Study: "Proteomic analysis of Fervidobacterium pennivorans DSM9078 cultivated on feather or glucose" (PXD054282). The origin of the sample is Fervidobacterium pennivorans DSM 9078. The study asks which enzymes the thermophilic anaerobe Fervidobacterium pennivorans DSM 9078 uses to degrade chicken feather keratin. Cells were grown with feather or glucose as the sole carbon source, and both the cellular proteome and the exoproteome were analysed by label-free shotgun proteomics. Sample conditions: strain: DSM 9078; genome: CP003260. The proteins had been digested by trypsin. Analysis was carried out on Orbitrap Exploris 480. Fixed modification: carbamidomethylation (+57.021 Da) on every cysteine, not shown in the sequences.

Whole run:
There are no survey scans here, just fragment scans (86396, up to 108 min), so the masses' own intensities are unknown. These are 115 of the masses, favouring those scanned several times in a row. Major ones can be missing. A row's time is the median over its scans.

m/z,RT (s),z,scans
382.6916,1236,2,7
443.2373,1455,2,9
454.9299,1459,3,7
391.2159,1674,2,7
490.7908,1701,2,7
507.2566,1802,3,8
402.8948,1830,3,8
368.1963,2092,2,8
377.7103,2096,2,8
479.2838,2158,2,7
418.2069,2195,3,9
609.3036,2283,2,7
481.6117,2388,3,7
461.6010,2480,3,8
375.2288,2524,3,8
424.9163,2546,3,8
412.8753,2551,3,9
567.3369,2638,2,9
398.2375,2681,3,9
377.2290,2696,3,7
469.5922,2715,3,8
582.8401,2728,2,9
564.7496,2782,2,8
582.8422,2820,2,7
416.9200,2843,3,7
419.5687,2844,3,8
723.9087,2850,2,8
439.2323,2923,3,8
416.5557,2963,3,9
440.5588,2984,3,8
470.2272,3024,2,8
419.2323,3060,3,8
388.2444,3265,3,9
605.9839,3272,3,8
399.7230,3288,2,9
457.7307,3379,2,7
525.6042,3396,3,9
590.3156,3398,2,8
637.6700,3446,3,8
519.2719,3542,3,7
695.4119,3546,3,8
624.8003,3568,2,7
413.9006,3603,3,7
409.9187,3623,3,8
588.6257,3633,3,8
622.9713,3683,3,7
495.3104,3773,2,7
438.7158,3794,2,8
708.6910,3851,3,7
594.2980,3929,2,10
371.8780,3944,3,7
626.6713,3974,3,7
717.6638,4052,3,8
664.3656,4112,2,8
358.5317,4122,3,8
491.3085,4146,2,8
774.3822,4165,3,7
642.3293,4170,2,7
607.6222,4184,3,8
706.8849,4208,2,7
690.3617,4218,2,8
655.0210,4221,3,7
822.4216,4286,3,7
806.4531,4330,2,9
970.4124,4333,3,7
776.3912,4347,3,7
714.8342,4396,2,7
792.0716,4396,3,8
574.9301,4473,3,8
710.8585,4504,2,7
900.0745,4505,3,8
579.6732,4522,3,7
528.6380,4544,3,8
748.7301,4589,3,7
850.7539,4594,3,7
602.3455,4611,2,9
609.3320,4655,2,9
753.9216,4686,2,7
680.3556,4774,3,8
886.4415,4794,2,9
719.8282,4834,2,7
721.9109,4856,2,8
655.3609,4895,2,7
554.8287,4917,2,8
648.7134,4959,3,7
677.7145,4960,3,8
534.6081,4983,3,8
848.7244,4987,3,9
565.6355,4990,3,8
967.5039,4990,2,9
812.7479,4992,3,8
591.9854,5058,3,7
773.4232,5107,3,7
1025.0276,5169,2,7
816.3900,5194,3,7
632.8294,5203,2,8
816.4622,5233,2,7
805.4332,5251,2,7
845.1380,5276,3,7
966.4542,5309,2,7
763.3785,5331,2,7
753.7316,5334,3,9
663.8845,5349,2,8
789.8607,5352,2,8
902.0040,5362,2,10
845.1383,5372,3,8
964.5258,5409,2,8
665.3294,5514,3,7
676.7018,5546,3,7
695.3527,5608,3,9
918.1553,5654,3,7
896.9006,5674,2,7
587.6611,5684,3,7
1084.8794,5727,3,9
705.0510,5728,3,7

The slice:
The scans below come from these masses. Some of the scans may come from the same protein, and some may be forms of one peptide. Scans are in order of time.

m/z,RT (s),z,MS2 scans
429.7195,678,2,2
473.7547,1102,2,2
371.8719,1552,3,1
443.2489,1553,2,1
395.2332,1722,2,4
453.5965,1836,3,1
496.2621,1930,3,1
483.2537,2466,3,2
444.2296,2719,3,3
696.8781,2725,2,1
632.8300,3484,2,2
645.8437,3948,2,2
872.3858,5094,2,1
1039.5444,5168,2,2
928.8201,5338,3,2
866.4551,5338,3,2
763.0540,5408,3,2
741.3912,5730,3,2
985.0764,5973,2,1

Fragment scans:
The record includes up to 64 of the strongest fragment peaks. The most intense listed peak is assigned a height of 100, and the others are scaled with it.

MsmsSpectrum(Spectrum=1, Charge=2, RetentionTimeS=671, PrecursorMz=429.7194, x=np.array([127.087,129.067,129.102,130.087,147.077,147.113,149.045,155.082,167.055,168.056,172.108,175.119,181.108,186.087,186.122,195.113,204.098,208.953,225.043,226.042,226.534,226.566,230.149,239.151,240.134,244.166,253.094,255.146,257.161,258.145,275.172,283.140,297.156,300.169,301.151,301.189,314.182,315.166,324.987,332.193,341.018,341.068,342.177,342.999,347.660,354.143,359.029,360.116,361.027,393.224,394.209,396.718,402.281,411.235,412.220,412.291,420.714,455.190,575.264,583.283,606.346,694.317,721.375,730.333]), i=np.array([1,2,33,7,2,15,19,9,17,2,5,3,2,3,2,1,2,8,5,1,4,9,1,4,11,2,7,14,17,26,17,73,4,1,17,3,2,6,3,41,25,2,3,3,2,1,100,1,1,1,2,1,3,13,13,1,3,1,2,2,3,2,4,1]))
Peak identities:
147.11: y_1
606.35: y_5
721.38: y_6
253.09: b_2
354.14: b_3
455.19: b_4
583.28: b_5
129.10: y_1-H2O
130.09: y_1-NH3
258.15: y_2-H2O
283.14: b_5-H2O++
694.32: b_6-H2O
347.66: b_6-H2O++
420.71: precursor-H2O++
Rank 1: HDTTKEK - secure, 98%
Source protein: histidine kinase (Ferpe_0081, H9U9Q0)

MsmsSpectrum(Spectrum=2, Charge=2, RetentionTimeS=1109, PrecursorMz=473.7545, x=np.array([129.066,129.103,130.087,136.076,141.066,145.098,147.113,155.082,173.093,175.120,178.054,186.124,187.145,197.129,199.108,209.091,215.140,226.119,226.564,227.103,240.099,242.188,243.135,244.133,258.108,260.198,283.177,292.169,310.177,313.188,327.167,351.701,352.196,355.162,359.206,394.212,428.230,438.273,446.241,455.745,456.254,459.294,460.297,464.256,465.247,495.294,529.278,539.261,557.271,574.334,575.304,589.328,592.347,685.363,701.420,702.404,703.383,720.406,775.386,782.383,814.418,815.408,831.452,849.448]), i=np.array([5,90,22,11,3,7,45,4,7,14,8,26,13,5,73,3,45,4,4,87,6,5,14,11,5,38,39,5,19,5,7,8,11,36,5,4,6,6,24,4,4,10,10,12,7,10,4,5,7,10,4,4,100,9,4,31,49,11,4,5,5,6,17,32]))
Peak identities:
147.11: y_1
310.18: y_2
438.27: y_3
394.21: b_3
129.10: y_1-H2O
130.09: y_1-NH3
782.38: b_6-H2O
465.25: precursor-NH3++
136.08: immonium Y
Rank 1: VFFDKYK - probable, 90%
Source protein: a variant or close relative of histidine kinase (Ferpe_0081, H9U9Q0)

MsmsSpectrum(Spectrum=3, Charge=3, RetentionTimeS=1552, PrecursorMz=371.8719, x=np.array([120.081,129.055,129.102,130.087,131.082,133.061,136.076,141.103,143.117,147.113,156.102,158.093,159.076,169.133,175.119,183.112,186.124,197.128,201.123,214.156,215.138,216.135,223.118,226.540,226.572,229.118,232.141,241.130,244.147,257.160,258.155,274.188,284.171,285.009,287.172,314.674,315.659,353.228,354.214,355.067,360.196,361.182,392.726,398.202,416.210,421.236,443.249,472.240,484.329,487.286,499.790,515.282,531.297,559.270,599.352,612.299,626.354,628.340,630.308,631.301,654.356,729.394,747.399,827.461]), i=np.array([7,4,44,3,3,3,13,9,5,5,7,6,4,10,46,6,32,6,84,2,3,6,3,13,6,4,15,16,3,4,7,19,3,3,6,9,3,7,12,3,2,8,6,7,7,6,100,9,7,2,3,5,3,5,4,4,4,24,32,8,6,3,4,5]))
Peak identities:
175.12: y_1
232.14: y_2
361.18: y_3
628.34: y_6
314.67: y_6++
392.73: y_7++
443.25: y_8++
499.79: y_9++
229.12: b_2
158.09: y_1-NH3
201.12: a_2
197.13: internal IT-H2O
215.14: internal IT
258.16: internal TR
Rank 1: DITRPGIEGR - secure, 99%
Source protein: histidine kinase (Ferpe_0081, H9U9Q0)

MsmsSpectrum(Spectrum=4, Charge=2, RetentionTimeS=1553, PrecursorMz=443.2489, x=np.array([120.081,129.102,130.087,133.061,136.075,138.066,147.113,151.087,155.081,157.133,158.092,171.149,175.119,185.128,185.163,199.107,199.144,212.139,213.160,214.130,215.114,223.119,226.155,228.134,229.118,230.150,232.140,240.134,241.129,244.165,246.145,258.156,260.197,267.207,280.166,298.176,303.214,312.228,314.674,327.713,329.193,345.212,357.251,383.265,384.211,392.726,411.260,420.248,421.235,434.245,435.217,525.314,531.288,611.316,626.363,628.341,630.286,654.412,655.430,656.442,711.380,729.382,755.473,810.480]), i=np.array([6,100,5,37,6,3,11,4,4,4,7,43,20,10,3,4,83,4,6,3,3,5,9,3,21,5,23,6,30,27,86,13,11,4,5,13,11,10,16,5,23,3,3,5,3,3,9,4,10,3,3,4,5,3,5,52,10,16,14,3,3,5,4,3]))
Relative to scan 3, the neutral mass is about 228.11 Da lighter. Shared peaks include that scan's y_1, y_2, y_6, y_6++ and y_7++.
Peak identities:
175.12: y_1
232.14: y_2
531.29: y_5
628.34: y_6
314.67: y_6++
392.73: y_7++
258.16: b_2
525.31: b_5
711.38: b_7
158.09: y_1-NH3
214.13: y_2-H2O
215.11: y_2-NH3
611.32: y_6-NH3
384.21: y_7-NH3++
241.13: b_2-NH3
434.25: precursor-H2O++
Rank 1: TRPGIEGR - secure, 99%
Source protein: histidine kinase (Ferpe_0081, H9U9Q0)

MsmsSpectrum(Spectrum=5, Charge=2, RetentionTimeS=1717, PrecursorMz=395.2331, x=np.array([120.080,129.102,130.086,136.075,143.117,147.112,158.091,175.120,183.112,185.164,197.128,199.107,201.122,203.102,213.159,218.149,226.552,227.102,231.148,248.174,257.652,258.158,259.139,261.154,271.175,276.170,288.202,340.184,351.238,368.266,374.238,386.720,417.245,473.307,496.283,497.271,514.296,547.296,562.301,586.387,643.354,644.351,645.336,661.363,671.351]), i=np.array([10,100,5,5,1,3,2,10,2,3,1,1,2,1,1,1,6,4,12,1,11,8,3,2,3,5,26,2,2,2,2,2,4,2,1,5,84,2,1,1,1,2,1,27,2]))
Peak identities: no ion series assigned
Rank 1: unknown

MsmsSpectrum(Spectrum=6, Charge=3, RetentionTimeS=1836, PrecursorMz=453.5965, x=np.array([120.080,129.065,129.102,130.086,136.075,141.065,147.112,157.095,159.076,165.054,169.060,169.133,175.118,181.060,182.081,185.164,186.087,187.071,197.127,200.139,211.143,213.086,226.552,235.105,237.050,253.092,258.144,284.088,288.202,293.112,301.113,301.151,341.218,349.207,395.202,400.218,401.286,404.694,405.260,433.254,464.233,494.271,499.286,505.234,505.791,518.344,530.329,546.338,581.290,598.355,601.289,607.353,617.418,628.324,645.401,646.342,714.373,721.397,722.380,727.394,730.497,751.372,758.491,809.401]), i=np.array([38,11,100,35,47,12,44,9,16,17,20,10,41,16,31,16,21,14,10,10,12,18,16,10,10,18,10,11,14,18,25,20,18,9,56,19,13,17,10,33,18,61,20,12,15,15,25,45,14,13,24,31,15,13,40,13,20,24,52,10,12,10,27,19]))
Peak identities:
147.11: y_1
349.21: y_3
464.23: y_4
601.29: y_5
301.15: y_5++
714.37: y_6
433.25: b_3
546.34: b_4
645.40: b_5
758.49: b_6
505.79: b_8++
129.10: y_1-H2O
130.09: y_1-NH3
405.26: a_3
518.34: a_4
730.50: a_6
136.08: immonium Y
Rank 1: RYIIVLHDTTK - secure, 99%
Source protein: histidine kinase (Ferpe_0081, H9U9Q0)

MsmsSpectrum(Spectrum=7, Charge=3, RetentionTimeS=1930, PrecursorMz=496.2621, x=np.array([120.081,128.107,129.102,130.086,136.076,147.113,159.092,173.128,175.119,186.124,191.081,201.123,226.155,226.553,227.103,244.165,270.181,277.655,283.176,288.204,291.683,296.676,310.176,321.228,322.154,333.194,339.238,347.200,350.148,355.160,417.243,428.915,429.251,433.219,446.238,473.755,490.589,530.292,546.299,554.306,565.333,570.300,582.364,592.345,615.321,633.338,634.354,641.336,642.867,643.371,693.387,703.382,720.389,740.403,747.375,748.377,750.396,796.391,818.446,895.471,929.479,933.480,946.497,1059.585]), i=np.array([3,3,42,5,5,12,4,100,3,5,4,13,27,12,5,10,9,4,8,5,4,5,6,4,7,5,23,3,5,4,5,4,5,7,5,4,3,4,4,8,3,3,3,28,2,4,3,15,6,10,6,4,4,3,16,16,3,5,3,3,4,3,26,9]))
Peak identities:
175.12: y_1
288.20: y_2
417.24: y_3
554.31: y_4
277.66: y_4++
641.34: y_5
740.40: y_6
433.22: b_3
546.30: b_4
633.34: b_5
747.38: b_6
933.48: b_8
615.32: b_5-H2O
490.59: precursor-NH3+++
120.08: immonium F
Rank 1: REFISNVSHELR - probable, 90%
Source protein: histidine kinase (Ferpe_0081, H9U9Q0)

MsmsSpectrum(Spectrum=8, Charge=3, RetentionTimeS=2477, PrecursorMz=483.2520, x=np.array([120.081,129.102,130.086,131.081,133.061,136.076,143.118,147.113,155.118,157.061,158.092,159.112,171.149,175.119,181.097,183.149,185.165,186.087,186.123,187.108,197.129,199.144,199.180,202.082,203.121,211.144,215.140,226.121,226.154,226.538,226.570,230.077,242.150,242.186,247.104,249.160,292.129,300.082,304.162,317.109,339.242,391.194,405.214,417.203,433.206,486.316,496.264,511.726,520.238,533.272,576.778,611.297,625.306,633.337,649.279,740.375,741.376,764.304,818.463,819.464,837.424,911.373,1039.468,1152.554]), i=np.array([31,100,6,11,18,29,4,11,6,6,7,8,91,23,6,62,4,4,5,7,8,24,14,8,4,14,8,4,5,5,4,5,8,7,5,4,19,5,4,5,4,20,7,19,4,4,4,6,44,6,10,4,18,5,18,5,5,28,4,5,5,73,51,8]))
Peak identities:
175.12: y_1
304.16: y_2
391.19: y_3
520.24: y_4
649.28: y_5
764.30: y_6
911.37: y_7
1039.47: y_8
1152.55: y_9
576.78: y_9++
625.31: y_10++
199.14: b_2
158.09: y_1-NH3
511.73: y_8-NH3++
171.15: a_2
183.15: internal PI-CO
197.13: internal VP
211.14: internal PI
242.19: internal IK
120.08: immonium F
Rank 1: VVPIKFDEESER - secure, 99%
Source protein: histidine kinase (Ferpe_0081, H9U9Q0)

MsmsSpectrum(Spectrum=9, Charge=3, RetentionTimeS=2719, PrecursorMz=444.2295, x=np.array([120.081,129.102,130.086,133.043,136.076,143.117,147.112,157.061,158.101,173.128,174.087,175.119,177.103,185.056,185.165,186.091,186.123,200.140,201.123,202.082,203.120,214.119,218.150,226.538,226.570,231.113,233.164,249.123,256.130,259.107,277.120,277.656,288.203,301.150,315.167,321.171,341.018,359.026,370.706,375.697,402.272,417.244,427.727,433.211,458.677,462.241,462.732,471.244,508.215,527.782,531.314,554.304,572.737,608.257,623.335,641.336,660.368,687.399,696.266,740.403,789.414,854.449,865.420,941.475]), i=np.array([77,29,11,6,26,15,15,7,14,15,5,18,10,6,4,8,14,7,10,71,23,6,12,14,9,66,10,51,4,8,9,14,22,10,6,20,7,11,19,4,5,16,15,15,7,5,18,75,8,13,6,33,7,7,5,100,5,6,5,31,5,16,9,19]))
Relative to scan 7, the neutral mass is about 156.10 Da lighter. Shared peaks include scan 7's y_1, y_2, y_3, y_4, y_4++, y_5 and y_6. Moved by the same mass: that scan's b_3 to 277.12 (b_2 here).
Peak identities:
175.12: y_1
288.20: y_2
417.24: y_3
554.30: y_4
277.66: y_4++
641.34: y_5
321.17: y_5++
740.40: y_6
370.71: y_6++
854.45: y_7
427.73: y_7++
941.48: y_8
471.24: y_8++
527.78: y_9++
277.12: b_2
462.24: y_8-H2O++
462.73: y_8-NH3++
259.11: b_2-H2O
249.12: a_2
173.13: internal IS-CO
174.09: internal SN-CO
186.12: internal NV-CO
201.12: internal IS
202.08: internal SN
214.12: internal NV
301.15: internal SNV
315.17: internal ISN
120.08: immonium F
Rank 1: EFISNVSHELR - secure, 99%
Source protein: histidine kinase (Ferpe_0081, H9U9Q0)

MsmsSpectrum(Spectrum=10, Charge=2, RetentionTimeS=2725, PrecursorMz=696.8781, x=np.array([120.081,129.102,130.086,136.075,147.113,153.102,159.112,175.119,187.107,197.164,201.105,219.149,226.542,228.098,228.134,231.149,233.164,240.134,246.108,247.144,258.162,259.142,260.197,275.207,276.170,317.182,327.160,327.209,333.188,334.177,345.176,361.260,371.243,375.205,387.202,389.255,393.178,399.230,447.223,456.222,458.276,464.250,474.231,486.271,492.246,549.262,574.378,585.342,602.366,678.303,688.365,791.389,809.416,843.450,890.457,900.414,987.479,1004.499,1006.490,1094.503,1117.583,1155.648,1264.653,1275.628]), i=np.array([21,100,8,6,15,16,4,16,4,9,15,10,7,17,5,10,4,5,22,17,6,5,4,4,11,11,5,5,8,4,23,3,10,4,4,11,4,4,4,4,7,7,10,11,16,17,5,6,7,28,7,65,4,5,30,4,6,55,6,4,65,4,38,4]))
Peak identities:
175.12: y_1
333.19: y_3
549.26: y_5
678.30: y_6
791.39: y_7
890.46: y_8
1004.50: y_9
1117.58: y_10
1264.65: y_11
276.17: b_2
389.26: b_3
602.37: b_5
987.48: y_9-NH3
258.16: b_2-H2O
259.14: b_2-NH3
371.24: b_3-H2O
486.27: b_4-NH3
585.34: b_5-NH3
361.26: a_3
688.37: precursor-NH3++
228.13: internal LN
375.21: internal FLN
120.08: immonium F
Rank 1: KFLNVIESESAR - secure, 99%
Source protein: histidine kinase (Ferpe_0081, H9U9Q0)

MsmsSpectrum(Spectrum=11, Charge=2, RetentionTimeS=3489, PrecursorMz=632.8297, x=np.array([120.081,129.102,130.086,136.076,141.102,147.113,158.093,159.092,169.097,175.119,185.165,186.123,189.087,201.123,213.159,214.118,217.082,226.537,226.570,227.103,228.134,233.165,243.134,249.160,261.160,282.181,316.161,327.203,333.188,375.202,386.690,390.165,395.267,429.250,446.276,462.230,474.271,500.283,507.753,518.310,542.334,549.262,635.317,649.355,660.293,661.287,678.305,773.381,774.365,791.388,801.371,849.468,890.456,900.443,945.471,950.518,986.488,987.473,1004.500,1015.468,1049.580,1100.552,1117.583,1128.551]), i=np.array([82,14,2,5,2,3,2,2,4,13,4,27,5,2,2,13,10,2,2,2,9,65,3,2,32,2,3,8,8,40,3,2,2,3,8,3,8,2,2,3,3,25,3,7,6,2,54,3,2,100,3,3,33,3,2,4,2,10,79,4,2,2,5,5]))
Compared with scan 10, this peptide measures about 128.10 Da lighter. The peaks in common include that scan's y_1, y_3, y_5, y_6, y_7, y_8, y_9 and y_10. Shifted by that mass: that scan's b_3 to 261.16 (b_2 here), b_5 to 474.27 (b_4 here).
Peak identities:
175.12: y_1
333.19: y_3
462.23: y_4
549.26: y_5
678.31: y_6
791.39: y_7
890.46: y_8
1004.50: y_9
1117.58: y_10
261.16: b_2
375.20: b_3
474.27: b_4
158.09: y_1-NH3
316.16: y_3-NH3
660.29: y_6-H2O
773.38: y_7-H2O
774.37: y_7-NH3
986.49: y_9-H2O
987.47: y_9-NH3
1100.55: y_10-NH3
233.17: a_2
446.28: a_4
185.17: internal VI-CO
186.12: internal NV-CO
189.09: internal ES-CO
213.16: internal VI
214.12: internal NV
217.08: internal ES
228.13: internal LN
243.13: internal IE
327.20: internal LNV
120.08: immonium F
Rank 1: FLNVIESESAR - secure, 99%
Source protein: histidine kinase (Ferpe_0081, H9U9Q0)

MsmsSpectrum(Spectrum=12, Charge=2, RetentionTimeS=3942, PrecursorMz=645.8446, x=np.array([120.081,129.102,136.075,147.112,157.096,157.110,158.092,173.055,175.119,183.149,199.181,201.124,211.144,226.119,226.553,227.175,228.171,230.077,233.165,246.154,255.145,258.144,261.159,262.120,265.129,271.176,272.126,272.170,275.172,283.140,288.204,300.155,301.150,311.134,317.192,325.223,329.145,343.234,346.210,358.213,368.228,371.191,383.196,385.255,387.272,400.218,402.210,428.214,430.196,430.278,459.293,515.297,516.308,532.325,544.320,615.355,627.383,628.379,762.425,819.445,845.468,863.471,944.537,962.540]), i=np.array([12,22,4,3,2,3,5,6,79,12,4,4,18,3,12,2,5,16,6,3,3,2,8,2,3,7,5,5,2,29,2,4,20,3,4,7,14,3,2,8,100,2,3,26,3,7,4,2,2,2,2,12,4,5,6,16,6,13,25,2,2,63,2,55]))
Peak identities:
175.12: y_1
246.15: y_2
317.19: y_3
430.28: y_4
544.32: y_5
615.36: y_6
762.43: y_7
863.47: y_8
962.54: y_9
173.06: b_2
230.08: b_3
329.15: b_4
428.21: b_5
158.09: y_1-NH3
845.47: y_8-H2O
944.54: y_9-H2O
311.13: b_4-H2O
301.15: a_4
400.22: a_5
129.10: internal GV-CO
157.10: internal GV
201.12: internal VT
272.13: internal DGV
371.19: internal DGVV
120.08: immonium F
Rank 1: GDGVVTFANIAAR - secure, 99%
Source protein: histidine kinase (Ferpe_0081, H9U9Q0)

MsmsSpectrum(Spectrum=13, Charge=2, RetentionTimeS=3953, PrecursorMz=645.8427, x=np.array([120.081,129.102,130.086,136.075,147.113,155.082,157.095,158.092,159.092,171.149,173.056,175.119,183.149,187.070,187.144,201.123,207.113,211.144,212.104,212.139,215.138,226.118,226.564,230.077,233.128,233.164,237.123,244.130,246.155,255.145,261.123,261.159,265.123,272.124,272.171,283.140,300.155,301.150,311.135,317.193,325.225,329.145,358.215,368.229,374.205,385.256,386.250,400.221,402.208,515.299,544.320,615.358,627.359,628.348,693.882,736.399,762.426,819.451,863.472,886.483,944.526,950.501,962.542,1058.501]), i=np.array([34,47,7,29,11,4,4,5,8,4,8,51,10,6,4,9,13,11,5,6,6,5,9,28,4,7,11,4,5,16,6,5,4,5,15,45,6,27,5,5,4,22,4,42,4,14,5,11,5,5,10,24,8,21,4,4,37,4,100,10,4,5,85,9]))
The same precursor as scan 12 and at about the same time. The peaks in common include that scan's y_1, y_2, y_3, y_5, y_6, y_7, y_8 and y_9.
Peak identities:
175.12: y_1
246.16: y_2
317.19: y_3
544.32: y_5
615.36: y_6
762.43: y_7
863.47: y_8
962.54: y_9
173.06: b_2
230.08: b_3
329.15: b_4
158.09: y_1-NH3
944.53: y_9-H2O
311.14: b_4-H2O
301.15: a_4
201.12: internal VT
272.12: internal DGV
120.08: immonium F
Rank 1: GDGVVTFANIAAR - secure, 99%
Source protein: histidine kinase (Ferpe_0081, H9U9Q0)

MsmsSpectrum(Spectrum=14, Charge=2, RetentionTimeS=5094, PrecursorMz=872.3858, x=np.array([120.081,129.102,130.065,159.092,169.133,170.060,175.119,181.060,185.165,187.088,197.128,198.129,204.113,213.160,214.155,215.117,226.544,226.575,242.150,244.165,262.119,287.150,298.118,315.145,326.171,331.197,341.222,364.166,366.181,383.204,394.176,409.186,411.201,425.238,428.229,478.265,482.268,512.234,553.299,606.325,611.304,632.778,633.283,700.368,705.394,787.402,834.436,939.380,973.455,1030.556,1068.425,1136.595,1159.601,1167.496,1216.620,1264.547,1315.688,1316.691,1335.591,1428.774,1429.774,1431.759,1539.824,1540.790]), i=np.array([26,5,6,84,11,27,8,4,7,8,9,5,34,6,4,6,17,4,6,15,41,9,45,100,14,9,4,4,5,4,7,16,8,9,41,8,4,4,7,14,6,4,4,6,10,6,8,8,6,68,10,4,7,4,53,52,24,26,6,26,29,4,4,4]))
Peak identities:
175.12: y_1
939.38: y_7
1068.43: y_8
1167.50: y_9
1264.55: y_10
632.78: y_10++
1335.59: y_11
262.12: b_2
409.19: b_3
120.08: immonium F
633.28: y_10++ isotope
Rank 1: FNFAPVEMCQVMDR - secure, 99%
Source protein: histidine kinase (Ferpe_0081, H9U9Q0)
Looks chimeric with: WQLVGEPVEVQFSPK (2+, m/z 871.96): y_2 244.17, b_2 315.15, y_3 331.20, b_3 428.23, y_4 478.27, y_5 606.33, y_6 705.39, y_7 834.44, y_9 1030.56, y_10 1159.60, y_11 1216.62, y_12 1315.69, y_13 1428.77

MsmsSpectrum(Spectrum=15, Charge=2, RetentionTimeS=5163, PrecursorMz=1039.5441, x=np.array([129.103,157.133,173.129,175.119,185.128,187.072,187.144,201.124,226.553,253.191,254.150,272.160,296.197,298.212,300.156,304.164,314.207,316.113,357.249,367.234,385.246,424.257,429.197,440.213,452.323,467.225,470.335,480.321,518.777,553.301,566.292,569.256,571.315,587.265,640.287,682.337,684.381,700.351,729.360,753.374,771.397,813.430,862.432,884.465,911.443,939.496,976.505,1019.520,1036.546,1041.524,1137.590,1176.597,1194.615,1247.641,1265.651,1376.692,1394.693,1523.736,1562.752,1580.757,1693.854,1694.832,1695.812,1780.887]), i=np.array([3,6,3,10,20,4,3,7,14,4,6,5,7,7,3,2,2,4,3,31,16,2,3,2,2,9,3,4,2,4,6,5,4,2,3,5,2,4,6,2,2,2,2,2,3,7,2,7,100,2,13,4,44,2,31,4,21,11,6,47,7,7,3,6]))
Peak identities:
175.12: y_1
304.16: y_2
467.23: y_3
566.29: y_4
729.36: y_5
939.50: y_7
1036.55: y_8
1137.59: y_9
1194.62: y_10
1265.65: y_11
1394.69: y_12
1523.74: y_13
1580.76: y_14
1693.85: y_15
1780.89: y_16
185.13: b_2
298.21: b_3
385.25: b_4
813.43: b_8
884.47: b_9
1019.52: y_8-NH3
1176.60: y_10-H2O
1247.64: y_11-H2O
1376.69: y_12-H2O
753.37: y_13-H2O++
1562.75: y_14-H2O
367.23: b_4-H2O
480.32: b_5-H2O
157.13: a_2
357.25: a_4
173.13: internal LS-CO
187.07: internal GE
201.12: internal LS
254.15: internal ALS-H2O
272.16: internal ALS
296.20: internal LSI-H2O
300.16: internal IGE
314.21: internal LSI
316.11: internal GEE
429.20: internal IGEE
Rank 1: IALSIGEEAGTPPLYVYER - secure, 99%
Source protein: histidine kinase (Ferpe_0081, H9U9Q0)

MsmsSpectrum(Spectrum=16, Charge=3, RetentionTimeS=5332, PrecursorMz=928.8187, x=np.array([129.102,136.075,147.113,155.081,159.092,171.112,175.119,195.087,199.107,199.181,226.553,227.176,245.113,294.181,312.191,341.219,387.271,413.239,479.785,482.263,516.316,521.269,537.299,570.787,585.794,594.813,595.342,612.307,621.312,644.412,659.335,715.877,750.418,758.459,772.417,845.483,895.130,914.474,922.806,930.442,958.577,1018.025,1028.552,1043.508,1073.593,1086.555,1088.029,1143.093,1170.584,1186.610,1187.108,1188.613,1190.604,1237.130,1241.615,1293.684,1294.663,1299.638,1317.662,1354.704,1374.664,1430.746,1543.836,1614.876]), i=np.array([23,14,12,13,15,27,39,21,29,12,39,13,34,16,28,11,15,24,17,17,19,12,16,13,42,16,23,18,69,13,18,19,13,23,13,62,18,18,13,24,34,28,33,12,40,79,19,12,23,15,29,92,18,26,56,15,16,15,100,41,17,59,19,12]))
Peak identities:
175.12: y_1
387.27: y_3
516.32: y_4
644.41: y_5
758.46: y_6
845.48: y_7
958.58: y_8
479.79: y_8++
1073.59: y_9
537.30: y_9++
1188.61: y_10
594.81: y_10++
1317.66: y_11
659.34: y_11++
1430.75: y_12
715.88: y_12++
1543.84: y_13
772.42: y_13++
1614.88: y_14
1018.03: y_18++
1086.56: y_19++
1143.09: y_20++
1186.61: y_21++
1237.13: y_22++
1293.68: y_23++
895.13: y_24+++
199.11: b_2
312.19: b_3
413.24: b_4
750.42: b_7
521.27: b_10++
1170.58: b_11
585.79: b_11++
1241.62: b_12
621.31: b_12++
1354.70: b_13
1299.64: y_11-H2O
294.18: b_3-H2O
482.26: b_5-H2O
595.34: b_6-H2O
612.31: b_12-H2O++
1190.60: b_22-H2O++
171.11: a_2
922.81: precursor-H2O+++
195.09: internal HG
199.18: internal LL-CO
227.18: internal LL
136.08: immonium Y
1187.11: y_21++ isotope
Rank 1: TPLTSIHGYAEALLEDDLSNKELVR - secure, 99%
Source protein: histidine kinase (Ferpe_0081, H9U9Q0)

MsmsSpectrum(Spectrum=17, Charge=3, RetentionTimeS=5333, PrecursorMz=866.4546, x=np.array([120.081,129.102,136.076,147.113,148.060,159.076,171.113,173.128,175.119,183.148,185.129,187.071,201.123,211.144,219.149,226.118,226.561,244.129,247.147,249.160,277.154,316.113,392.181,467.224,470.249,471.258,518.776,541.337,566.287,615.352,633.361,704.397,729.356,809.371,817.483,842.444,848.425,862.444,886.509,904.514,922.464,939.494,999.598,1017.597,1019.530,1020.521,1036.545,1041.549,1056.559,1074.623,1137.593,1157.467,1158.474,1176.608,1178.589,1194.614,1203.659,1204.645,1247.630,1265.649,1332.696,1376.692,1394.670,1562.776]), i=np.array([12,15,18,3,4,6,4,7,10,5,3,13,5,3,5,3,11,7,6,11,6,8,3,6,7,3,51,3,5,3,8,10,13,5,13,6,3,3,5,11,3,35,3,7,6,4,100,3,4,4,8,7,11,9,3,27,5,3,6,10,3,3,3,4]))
Compared with scan 15, the neutral mass is about 519.27 Da heavier. Shared peaks include that scan's y_1, y_3, y_5, y_7, y_8, y_9, y_10 and y_11. Moved by the same mass: that scan's b_2 to 704.40 (b_6 here), b_3 to 817.48 (b_7 here), b_4 to 904.51 (b_8 here), b_8 to 1332.70 (b_12 here).
Peak identities:
175.12: y_1
467.22: y_3
729.36: y_5
842.44: y_6
939.49: y_7
470.25: y_7++
1036.55: y_8
518.78: y_8++
1137.59: y_9
1194.61: y_10
1265.65: y_11
277.15: b_2
392.18: b_3
633.36: b_5
704.40: b_6
817.48: b_7
904.51: b_8
1017.60: b_9
1074.62: b_10
1203.66: b_11
1332.70: b_12
922.46: y_7-NH3
1176.61: y_10-H2O
1247.63: y_11-H2O
1376.69: y_12-H2O
615.35: b_5-H2O
886.51: b_8-H2O
249.16: a_2
159.08: internal GT
171.11: internal IG
173.13: internal LS-CO
183.15: internal PL-CO
185.13: internal IA
187.07: internal GE
201.12: internal LS
211.14: internal PL
244.13: internal DK
316.11: internal GEE
471.26: internal PPLY
136.08: immonium Y
Rank 1: YLDKIALSIGEEAGTPPLYVYER - secure, 99%
Source protein: histidine kinase (Ferpe_0081, H9U9Q0)

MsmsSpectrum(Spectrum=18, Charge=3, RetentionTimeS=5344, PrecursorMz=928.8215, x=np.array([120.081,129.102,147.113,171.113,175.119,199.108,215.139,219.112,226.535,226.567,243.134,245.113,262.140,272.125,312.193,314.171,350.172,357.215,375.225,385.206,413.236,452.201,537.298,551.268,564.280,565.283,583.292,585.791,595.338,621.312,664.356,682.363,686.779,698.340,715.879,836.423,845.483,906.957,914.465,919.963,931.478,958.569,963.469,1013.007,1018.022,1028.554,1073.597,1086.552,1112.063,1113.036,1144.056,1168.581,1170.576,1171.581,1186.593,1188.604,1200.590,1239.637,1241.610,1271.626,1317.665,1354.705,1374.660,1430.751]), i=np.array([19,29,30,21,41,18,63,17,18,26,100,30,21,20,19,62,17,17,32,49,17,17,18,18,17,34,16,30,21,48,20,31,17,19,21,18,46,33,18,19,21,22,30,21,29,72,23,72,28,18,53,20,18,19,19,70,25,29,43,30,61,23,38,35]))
Same precursor as scan 16 and at about the same time. Shared peaks include that scan's y_8, y_9, y_9++, y_11, y_12, y_12++, y_18++ and y_19++.
Peak identities:
175.12: y_1
845.48: y_7
958.57: y_8
1073.60: y_9
537.30: y_9++
1317.67: y_11
1430.75: y_12
715.88: y_12++
1018.02: y_18++
1086.55: y_19++
199.11: b_2
312.19: b_3
413.24: b_4
1170.58: b_11
585.79: b_11++
1241.61: b_12
621.31: b_12++
1354.71: b_13
595.34: b_6-H2O
171.11: a_2
272.13: internal AEA
314.17: internal EAL
385.21: internal AEAL
1171.58: b_11 isotope
Rank 1: TPLTSIHGYAEALLEDDLSNKELVR - secure, 99%
Source protein: histidine kinase (Ferpe_0081, H9U9Q0)

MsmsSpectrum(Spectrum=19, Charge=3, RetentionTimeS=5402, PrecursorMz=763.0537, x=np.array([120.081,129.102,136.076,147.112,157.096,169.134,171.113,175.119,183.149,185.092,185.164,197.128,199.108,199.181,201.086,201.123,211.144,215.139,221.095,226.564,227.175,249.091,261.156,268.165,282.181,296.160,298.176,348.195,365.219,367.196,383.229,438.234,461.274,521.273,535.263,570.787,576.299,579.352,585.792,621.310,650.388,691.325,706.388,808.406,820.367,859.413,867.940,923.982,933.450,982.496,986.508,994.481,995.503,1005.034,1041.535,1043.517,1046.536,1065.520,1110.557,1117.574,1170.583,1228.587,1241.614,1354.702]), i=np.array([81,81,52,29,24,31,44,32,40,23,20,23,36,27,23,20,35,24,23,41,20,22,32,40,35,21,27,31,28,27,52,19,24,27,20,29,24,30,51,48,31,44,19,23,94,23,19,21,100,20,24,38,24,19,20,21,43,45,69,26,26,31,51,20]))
Compared with scan 16, this peptide measures about 497.30 Da lighter. The peaks in common include scan 16's b_2, b_10++, b_11, b_11++, b_12, b_12++ and b_13. Shifted by that mass: scan 16's y_5 to 147.11 (y_1 here), y_6 to 261.16 (y_2 here), y_8 to 461.27 (y_4 here), y_9 to 576.30 (y_5 here), y_10 to 691.33 (y_6 here).
Peak identities:
147.11: y_1
261.16: y_2
461.27: y_4
576.30: y_5
691.33: y_6
820.37: y_7
933.45: y_8
1046.54: y_9
1117.57: y_10
199.11: b_2
1041.54: b_10
521.27: b_10++
1170.58: b_11
585.79: b_11++
1241.61: b_12
621.31: b_12++
1354.70: b_13
129.10: y_1-H2O
171.11: a_2
136.08: immonium Y
Rank 1: TPLTSIHGYAEALLEDDLSNK - secure, 99%
Source protein: histidine kinase (Ferpe_0081, H9U9Q0)
Looks chimeric with: SPLYAWAMGTGPFK (2+, m/z 763.38): b_2 185.09, b_3 298.18, y_8 808.41, y_9 994.48, y_10 1065.52, y_11 1228.59

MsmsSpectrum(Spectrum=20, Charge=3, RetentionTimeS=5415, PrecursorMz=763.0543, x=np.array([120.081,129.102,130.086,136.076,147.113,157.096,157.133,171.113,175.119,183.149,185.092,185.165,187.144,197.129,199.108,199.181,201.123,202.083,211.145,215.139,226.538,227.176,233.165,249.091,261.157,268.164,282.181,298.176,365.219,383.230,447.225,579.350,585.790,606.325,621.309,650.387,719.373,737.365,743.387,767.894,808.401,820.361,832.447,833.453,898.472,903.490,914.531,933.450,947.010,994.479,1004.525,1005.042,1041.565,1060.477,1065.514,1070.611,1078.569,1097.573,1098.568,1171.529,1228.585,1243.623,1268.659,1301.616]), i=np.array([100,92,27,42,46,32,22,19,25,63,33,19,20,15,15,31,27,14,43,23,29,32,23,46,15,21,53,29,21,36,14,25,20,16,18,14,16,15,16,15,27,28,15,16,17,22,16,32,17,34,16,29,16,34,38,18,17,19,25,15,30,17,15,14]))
The same precursor as scan 19 and at about the same time. The peaks in common include scan 19's b_2, b_11++, b_12++, y_1, y_2, y_7 and y_8.
Peak identities:
147.11: y_1
261.16: y_2
820.36: y_7
933.45: y_8
199.11: b_2
585.79: b_11++
621.31: b_12++
129.10: y_1-H2O
130.09: y_1-NH3
1228.59: y_11-H2O
171.11: a_2
136.08: immonium Y
Rank 1: TPLTSIHGYAEALLEDDLSNK - probable, 90%
Source protein: histidine kinase (Ferpe_0081, H9U9Q0)

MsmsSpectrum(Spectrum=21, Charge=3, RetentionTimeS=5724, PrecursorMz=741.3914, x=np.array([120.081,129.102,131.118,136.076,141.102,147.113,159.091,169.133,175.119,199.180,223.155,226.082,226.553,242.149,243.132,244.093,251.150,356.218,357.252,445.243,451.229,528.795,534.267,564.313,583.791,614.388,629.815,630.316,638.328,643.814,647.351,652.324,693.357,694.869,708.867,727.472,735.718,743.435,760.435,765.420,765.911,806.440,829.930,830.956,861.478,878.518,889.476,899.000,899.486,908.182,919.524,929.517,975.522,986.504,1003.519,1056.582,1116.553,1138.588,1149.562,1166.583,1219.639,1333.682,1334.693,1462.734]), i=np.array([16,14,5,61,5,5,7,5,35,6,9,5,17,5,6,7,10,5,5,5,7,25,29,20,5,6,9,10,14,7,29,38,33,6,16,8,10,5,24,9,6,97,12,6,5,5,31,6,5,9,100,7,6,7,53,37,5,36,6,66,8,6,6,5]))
Peak identities:
175.12: y_1
451.23: y_3
564.31: y_4
693.36: y_5
806.44: y_6
919.52: y_7
1056.58: y_8
528.80: y_8++
1219.64: y_9
1333.68: y_10
1462.73: y_11
534.27: b_4
647.35: b_5
760.44: b_6
889.48: b_7
445.24: b_7++
1003.52: b_8
1166.58: b_9
583.79: b_9++
652.32: b_10++
708.87: b_11++
829.93: b_13++
120.08: b_2-NH3++
1149.56: b_9-NH3
643.81: b_10-NH3++
861.48: a_7
975.52: a_8
1138.59: a_9
735.72: precursor-NH3+++
223.16: internal HL-CO
226.08: internal EN-H2O
243.13: internal IE
244.09: internal EN
251.15: internal HL
356.22: internal IIE
136.08: immonium Y
1334.69: y_10 isotope
Rank 1: RVYDIIENYHLLELFER - secure, 99%
Source protein: histidine kinase (Ferpe_0081, H9U9Q0)

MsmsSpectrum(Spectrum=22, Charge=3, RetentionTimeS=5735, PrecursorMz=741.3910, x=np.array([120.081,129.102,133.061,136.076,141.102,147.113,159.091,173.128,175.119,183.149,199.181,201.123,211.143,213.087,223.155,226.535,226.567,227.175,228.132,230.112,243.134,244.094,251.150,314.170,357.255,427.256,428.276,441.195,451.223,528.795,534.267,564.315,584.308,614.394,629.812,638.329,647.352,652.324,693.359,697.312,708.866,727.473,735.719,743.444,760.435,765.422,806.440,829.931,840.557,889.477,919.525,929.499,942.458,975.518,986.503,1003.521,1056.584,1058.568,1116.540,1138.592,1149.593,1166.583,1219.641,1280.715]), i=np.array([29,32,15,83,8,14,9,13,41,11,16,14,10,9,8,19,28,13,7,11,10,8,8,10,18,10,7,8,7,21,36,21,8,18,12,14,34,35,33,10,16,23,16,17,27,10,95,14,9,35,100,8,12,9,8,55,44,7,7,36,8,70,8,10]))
Same precursor as scan 21 and at about the same time. Recurring here: that scan's y_1, y_4, y_5, y_6, y_7, y_8, y_8++ and y_9.
Peak identities:
175.12: y_1
564.32: y_4
693.36: y_5
806.44: y_6
919.53: y_7
1056.58: y_8
528.80: y_8++
1219.64: y_9
534.27: b_4
647.35: b_5
760.44: b_6
889.48: b_7
1003.52: b_8
1166.58: b_9
652.32: b_10++
708.87: b_11++
829.93: b_13++
120.08: b_2-NH3++
986.50: b_8-NH3
1138.59: a_9
735.72: precursor-NH3+++
199.18: internal II-CO
223.16: internal HL-CO
227.18: internal II
243.13: internal IE
244.09: internal EN
251.15: internal HL
136.08: immonium Y
Rank 1: RVYDIIENYHLLELFER - secure, 99%
Source protein: histidine kinase (Ferpe_0081, H9U9Q0)

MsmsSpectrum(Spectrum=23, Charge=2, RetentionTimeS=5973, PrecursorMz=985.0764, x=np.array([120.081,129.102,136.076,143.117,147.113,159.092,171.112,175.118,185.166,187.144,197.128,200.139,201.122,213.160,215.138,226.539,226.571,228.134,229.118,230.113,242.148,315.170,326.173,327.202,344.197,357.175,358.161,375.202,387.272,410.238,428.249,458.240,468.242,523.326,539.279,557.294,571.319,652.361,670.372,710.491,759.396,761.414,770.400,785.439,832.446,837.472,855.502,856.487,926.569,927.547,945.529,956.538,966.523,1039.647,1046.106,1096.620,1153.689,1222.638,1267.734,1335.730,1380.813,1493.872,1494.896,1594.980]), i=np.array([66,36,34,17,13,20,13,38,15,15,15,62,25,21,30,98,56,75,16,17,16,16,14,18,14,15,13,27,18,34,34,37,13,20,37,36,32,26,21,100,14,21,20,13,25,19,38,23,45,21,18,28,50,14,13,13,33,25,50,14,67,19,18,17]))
Peak identities:
175.12: y_1
387.27: y_3
710.49: y_6
926.57: y_8
1039.65: y_9
1153.69: y_10
1267.73: y_11
1380.81: y_12
228.13: b_2
375.20: b_3
458.24: b_4-H2O
571.32: b_5-H2O
200.14: a_2
326.17: internal DPI
120.08: immonium F
Rank 1: NIFTILNNITDPIIIVR - secure, 99%
Source protein: histidine kinase (Ferpe_0081, H9U9Q0)

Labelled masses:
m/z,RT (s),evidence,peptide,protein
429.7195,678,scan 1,HDTTKEK,histidine kinase (H9U9Q0)
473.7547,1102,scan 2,VFFDKYK,a variant or close relative of histidine kinase (H9U9Q0)
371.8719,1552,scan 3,DITRPGIEGR,histidine kinase (H9U9Q0)
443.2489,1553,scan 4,TRPGIEGR,histidine kinase (H9U9Q0)
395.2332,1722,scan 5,unassigned,-
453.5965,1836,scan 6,RYIIVLHDTTK,histidine kinase (H9U9Q0)
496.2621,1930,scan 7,REFISNVSHELR,histidine kinase (H9U9Q0)
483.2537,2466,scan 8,VVPIKFDEESER,histidine kinase (H9U9Q0)
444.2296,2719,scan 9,EFISNVSHELR,histidine kinase (H9U9Q0)
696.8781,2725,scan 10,KFLNVIESESAR,histidine kinase (H9U9Q0)
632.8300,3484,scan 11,FLNVIESESAR,histidine kinase (H9U9Q0)
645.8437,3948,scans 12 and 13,GDGVVTFANIAAR,histidine kinase (H9U9Q0)
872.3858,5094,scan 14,FNFAPVEMCQVMDR,histidine kinase (H9U9Q0)
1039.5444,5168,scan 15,IALSIGEEAGTPPLYVYER,histidine kinase (H9U9Q0)
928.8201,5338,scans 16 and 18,TPLTSIHGYAEALLEDDLSNKELVR,histidine kinase (H9U9Q0)
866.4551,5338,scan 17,YLDKIALSIGEEAGTPPLYVYER,histidine kinase (H9U9Q0)
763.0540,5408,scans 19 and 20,TPLTSIHGYAEALLEDDLSNK,histidine kinase (H9U9Q0)
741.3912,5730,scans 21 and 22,RVYDIIENYHLLELFER,histidine kinase (H9U9Q0)
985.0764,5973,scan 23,NIFTILNNITDPIIIVR,histidine kinase (H9U9Q0)

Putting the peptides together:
- Scans 1, 2, 3, 4, 6, 7, 8, 9, 10, 11, 12, 13, 14, 15, 16, 17, 18, 19, 20, 21, 22 and 23: 18 peptides of histidine kinase (Ferpe_0081, H9U9Q0) or of its close relatives.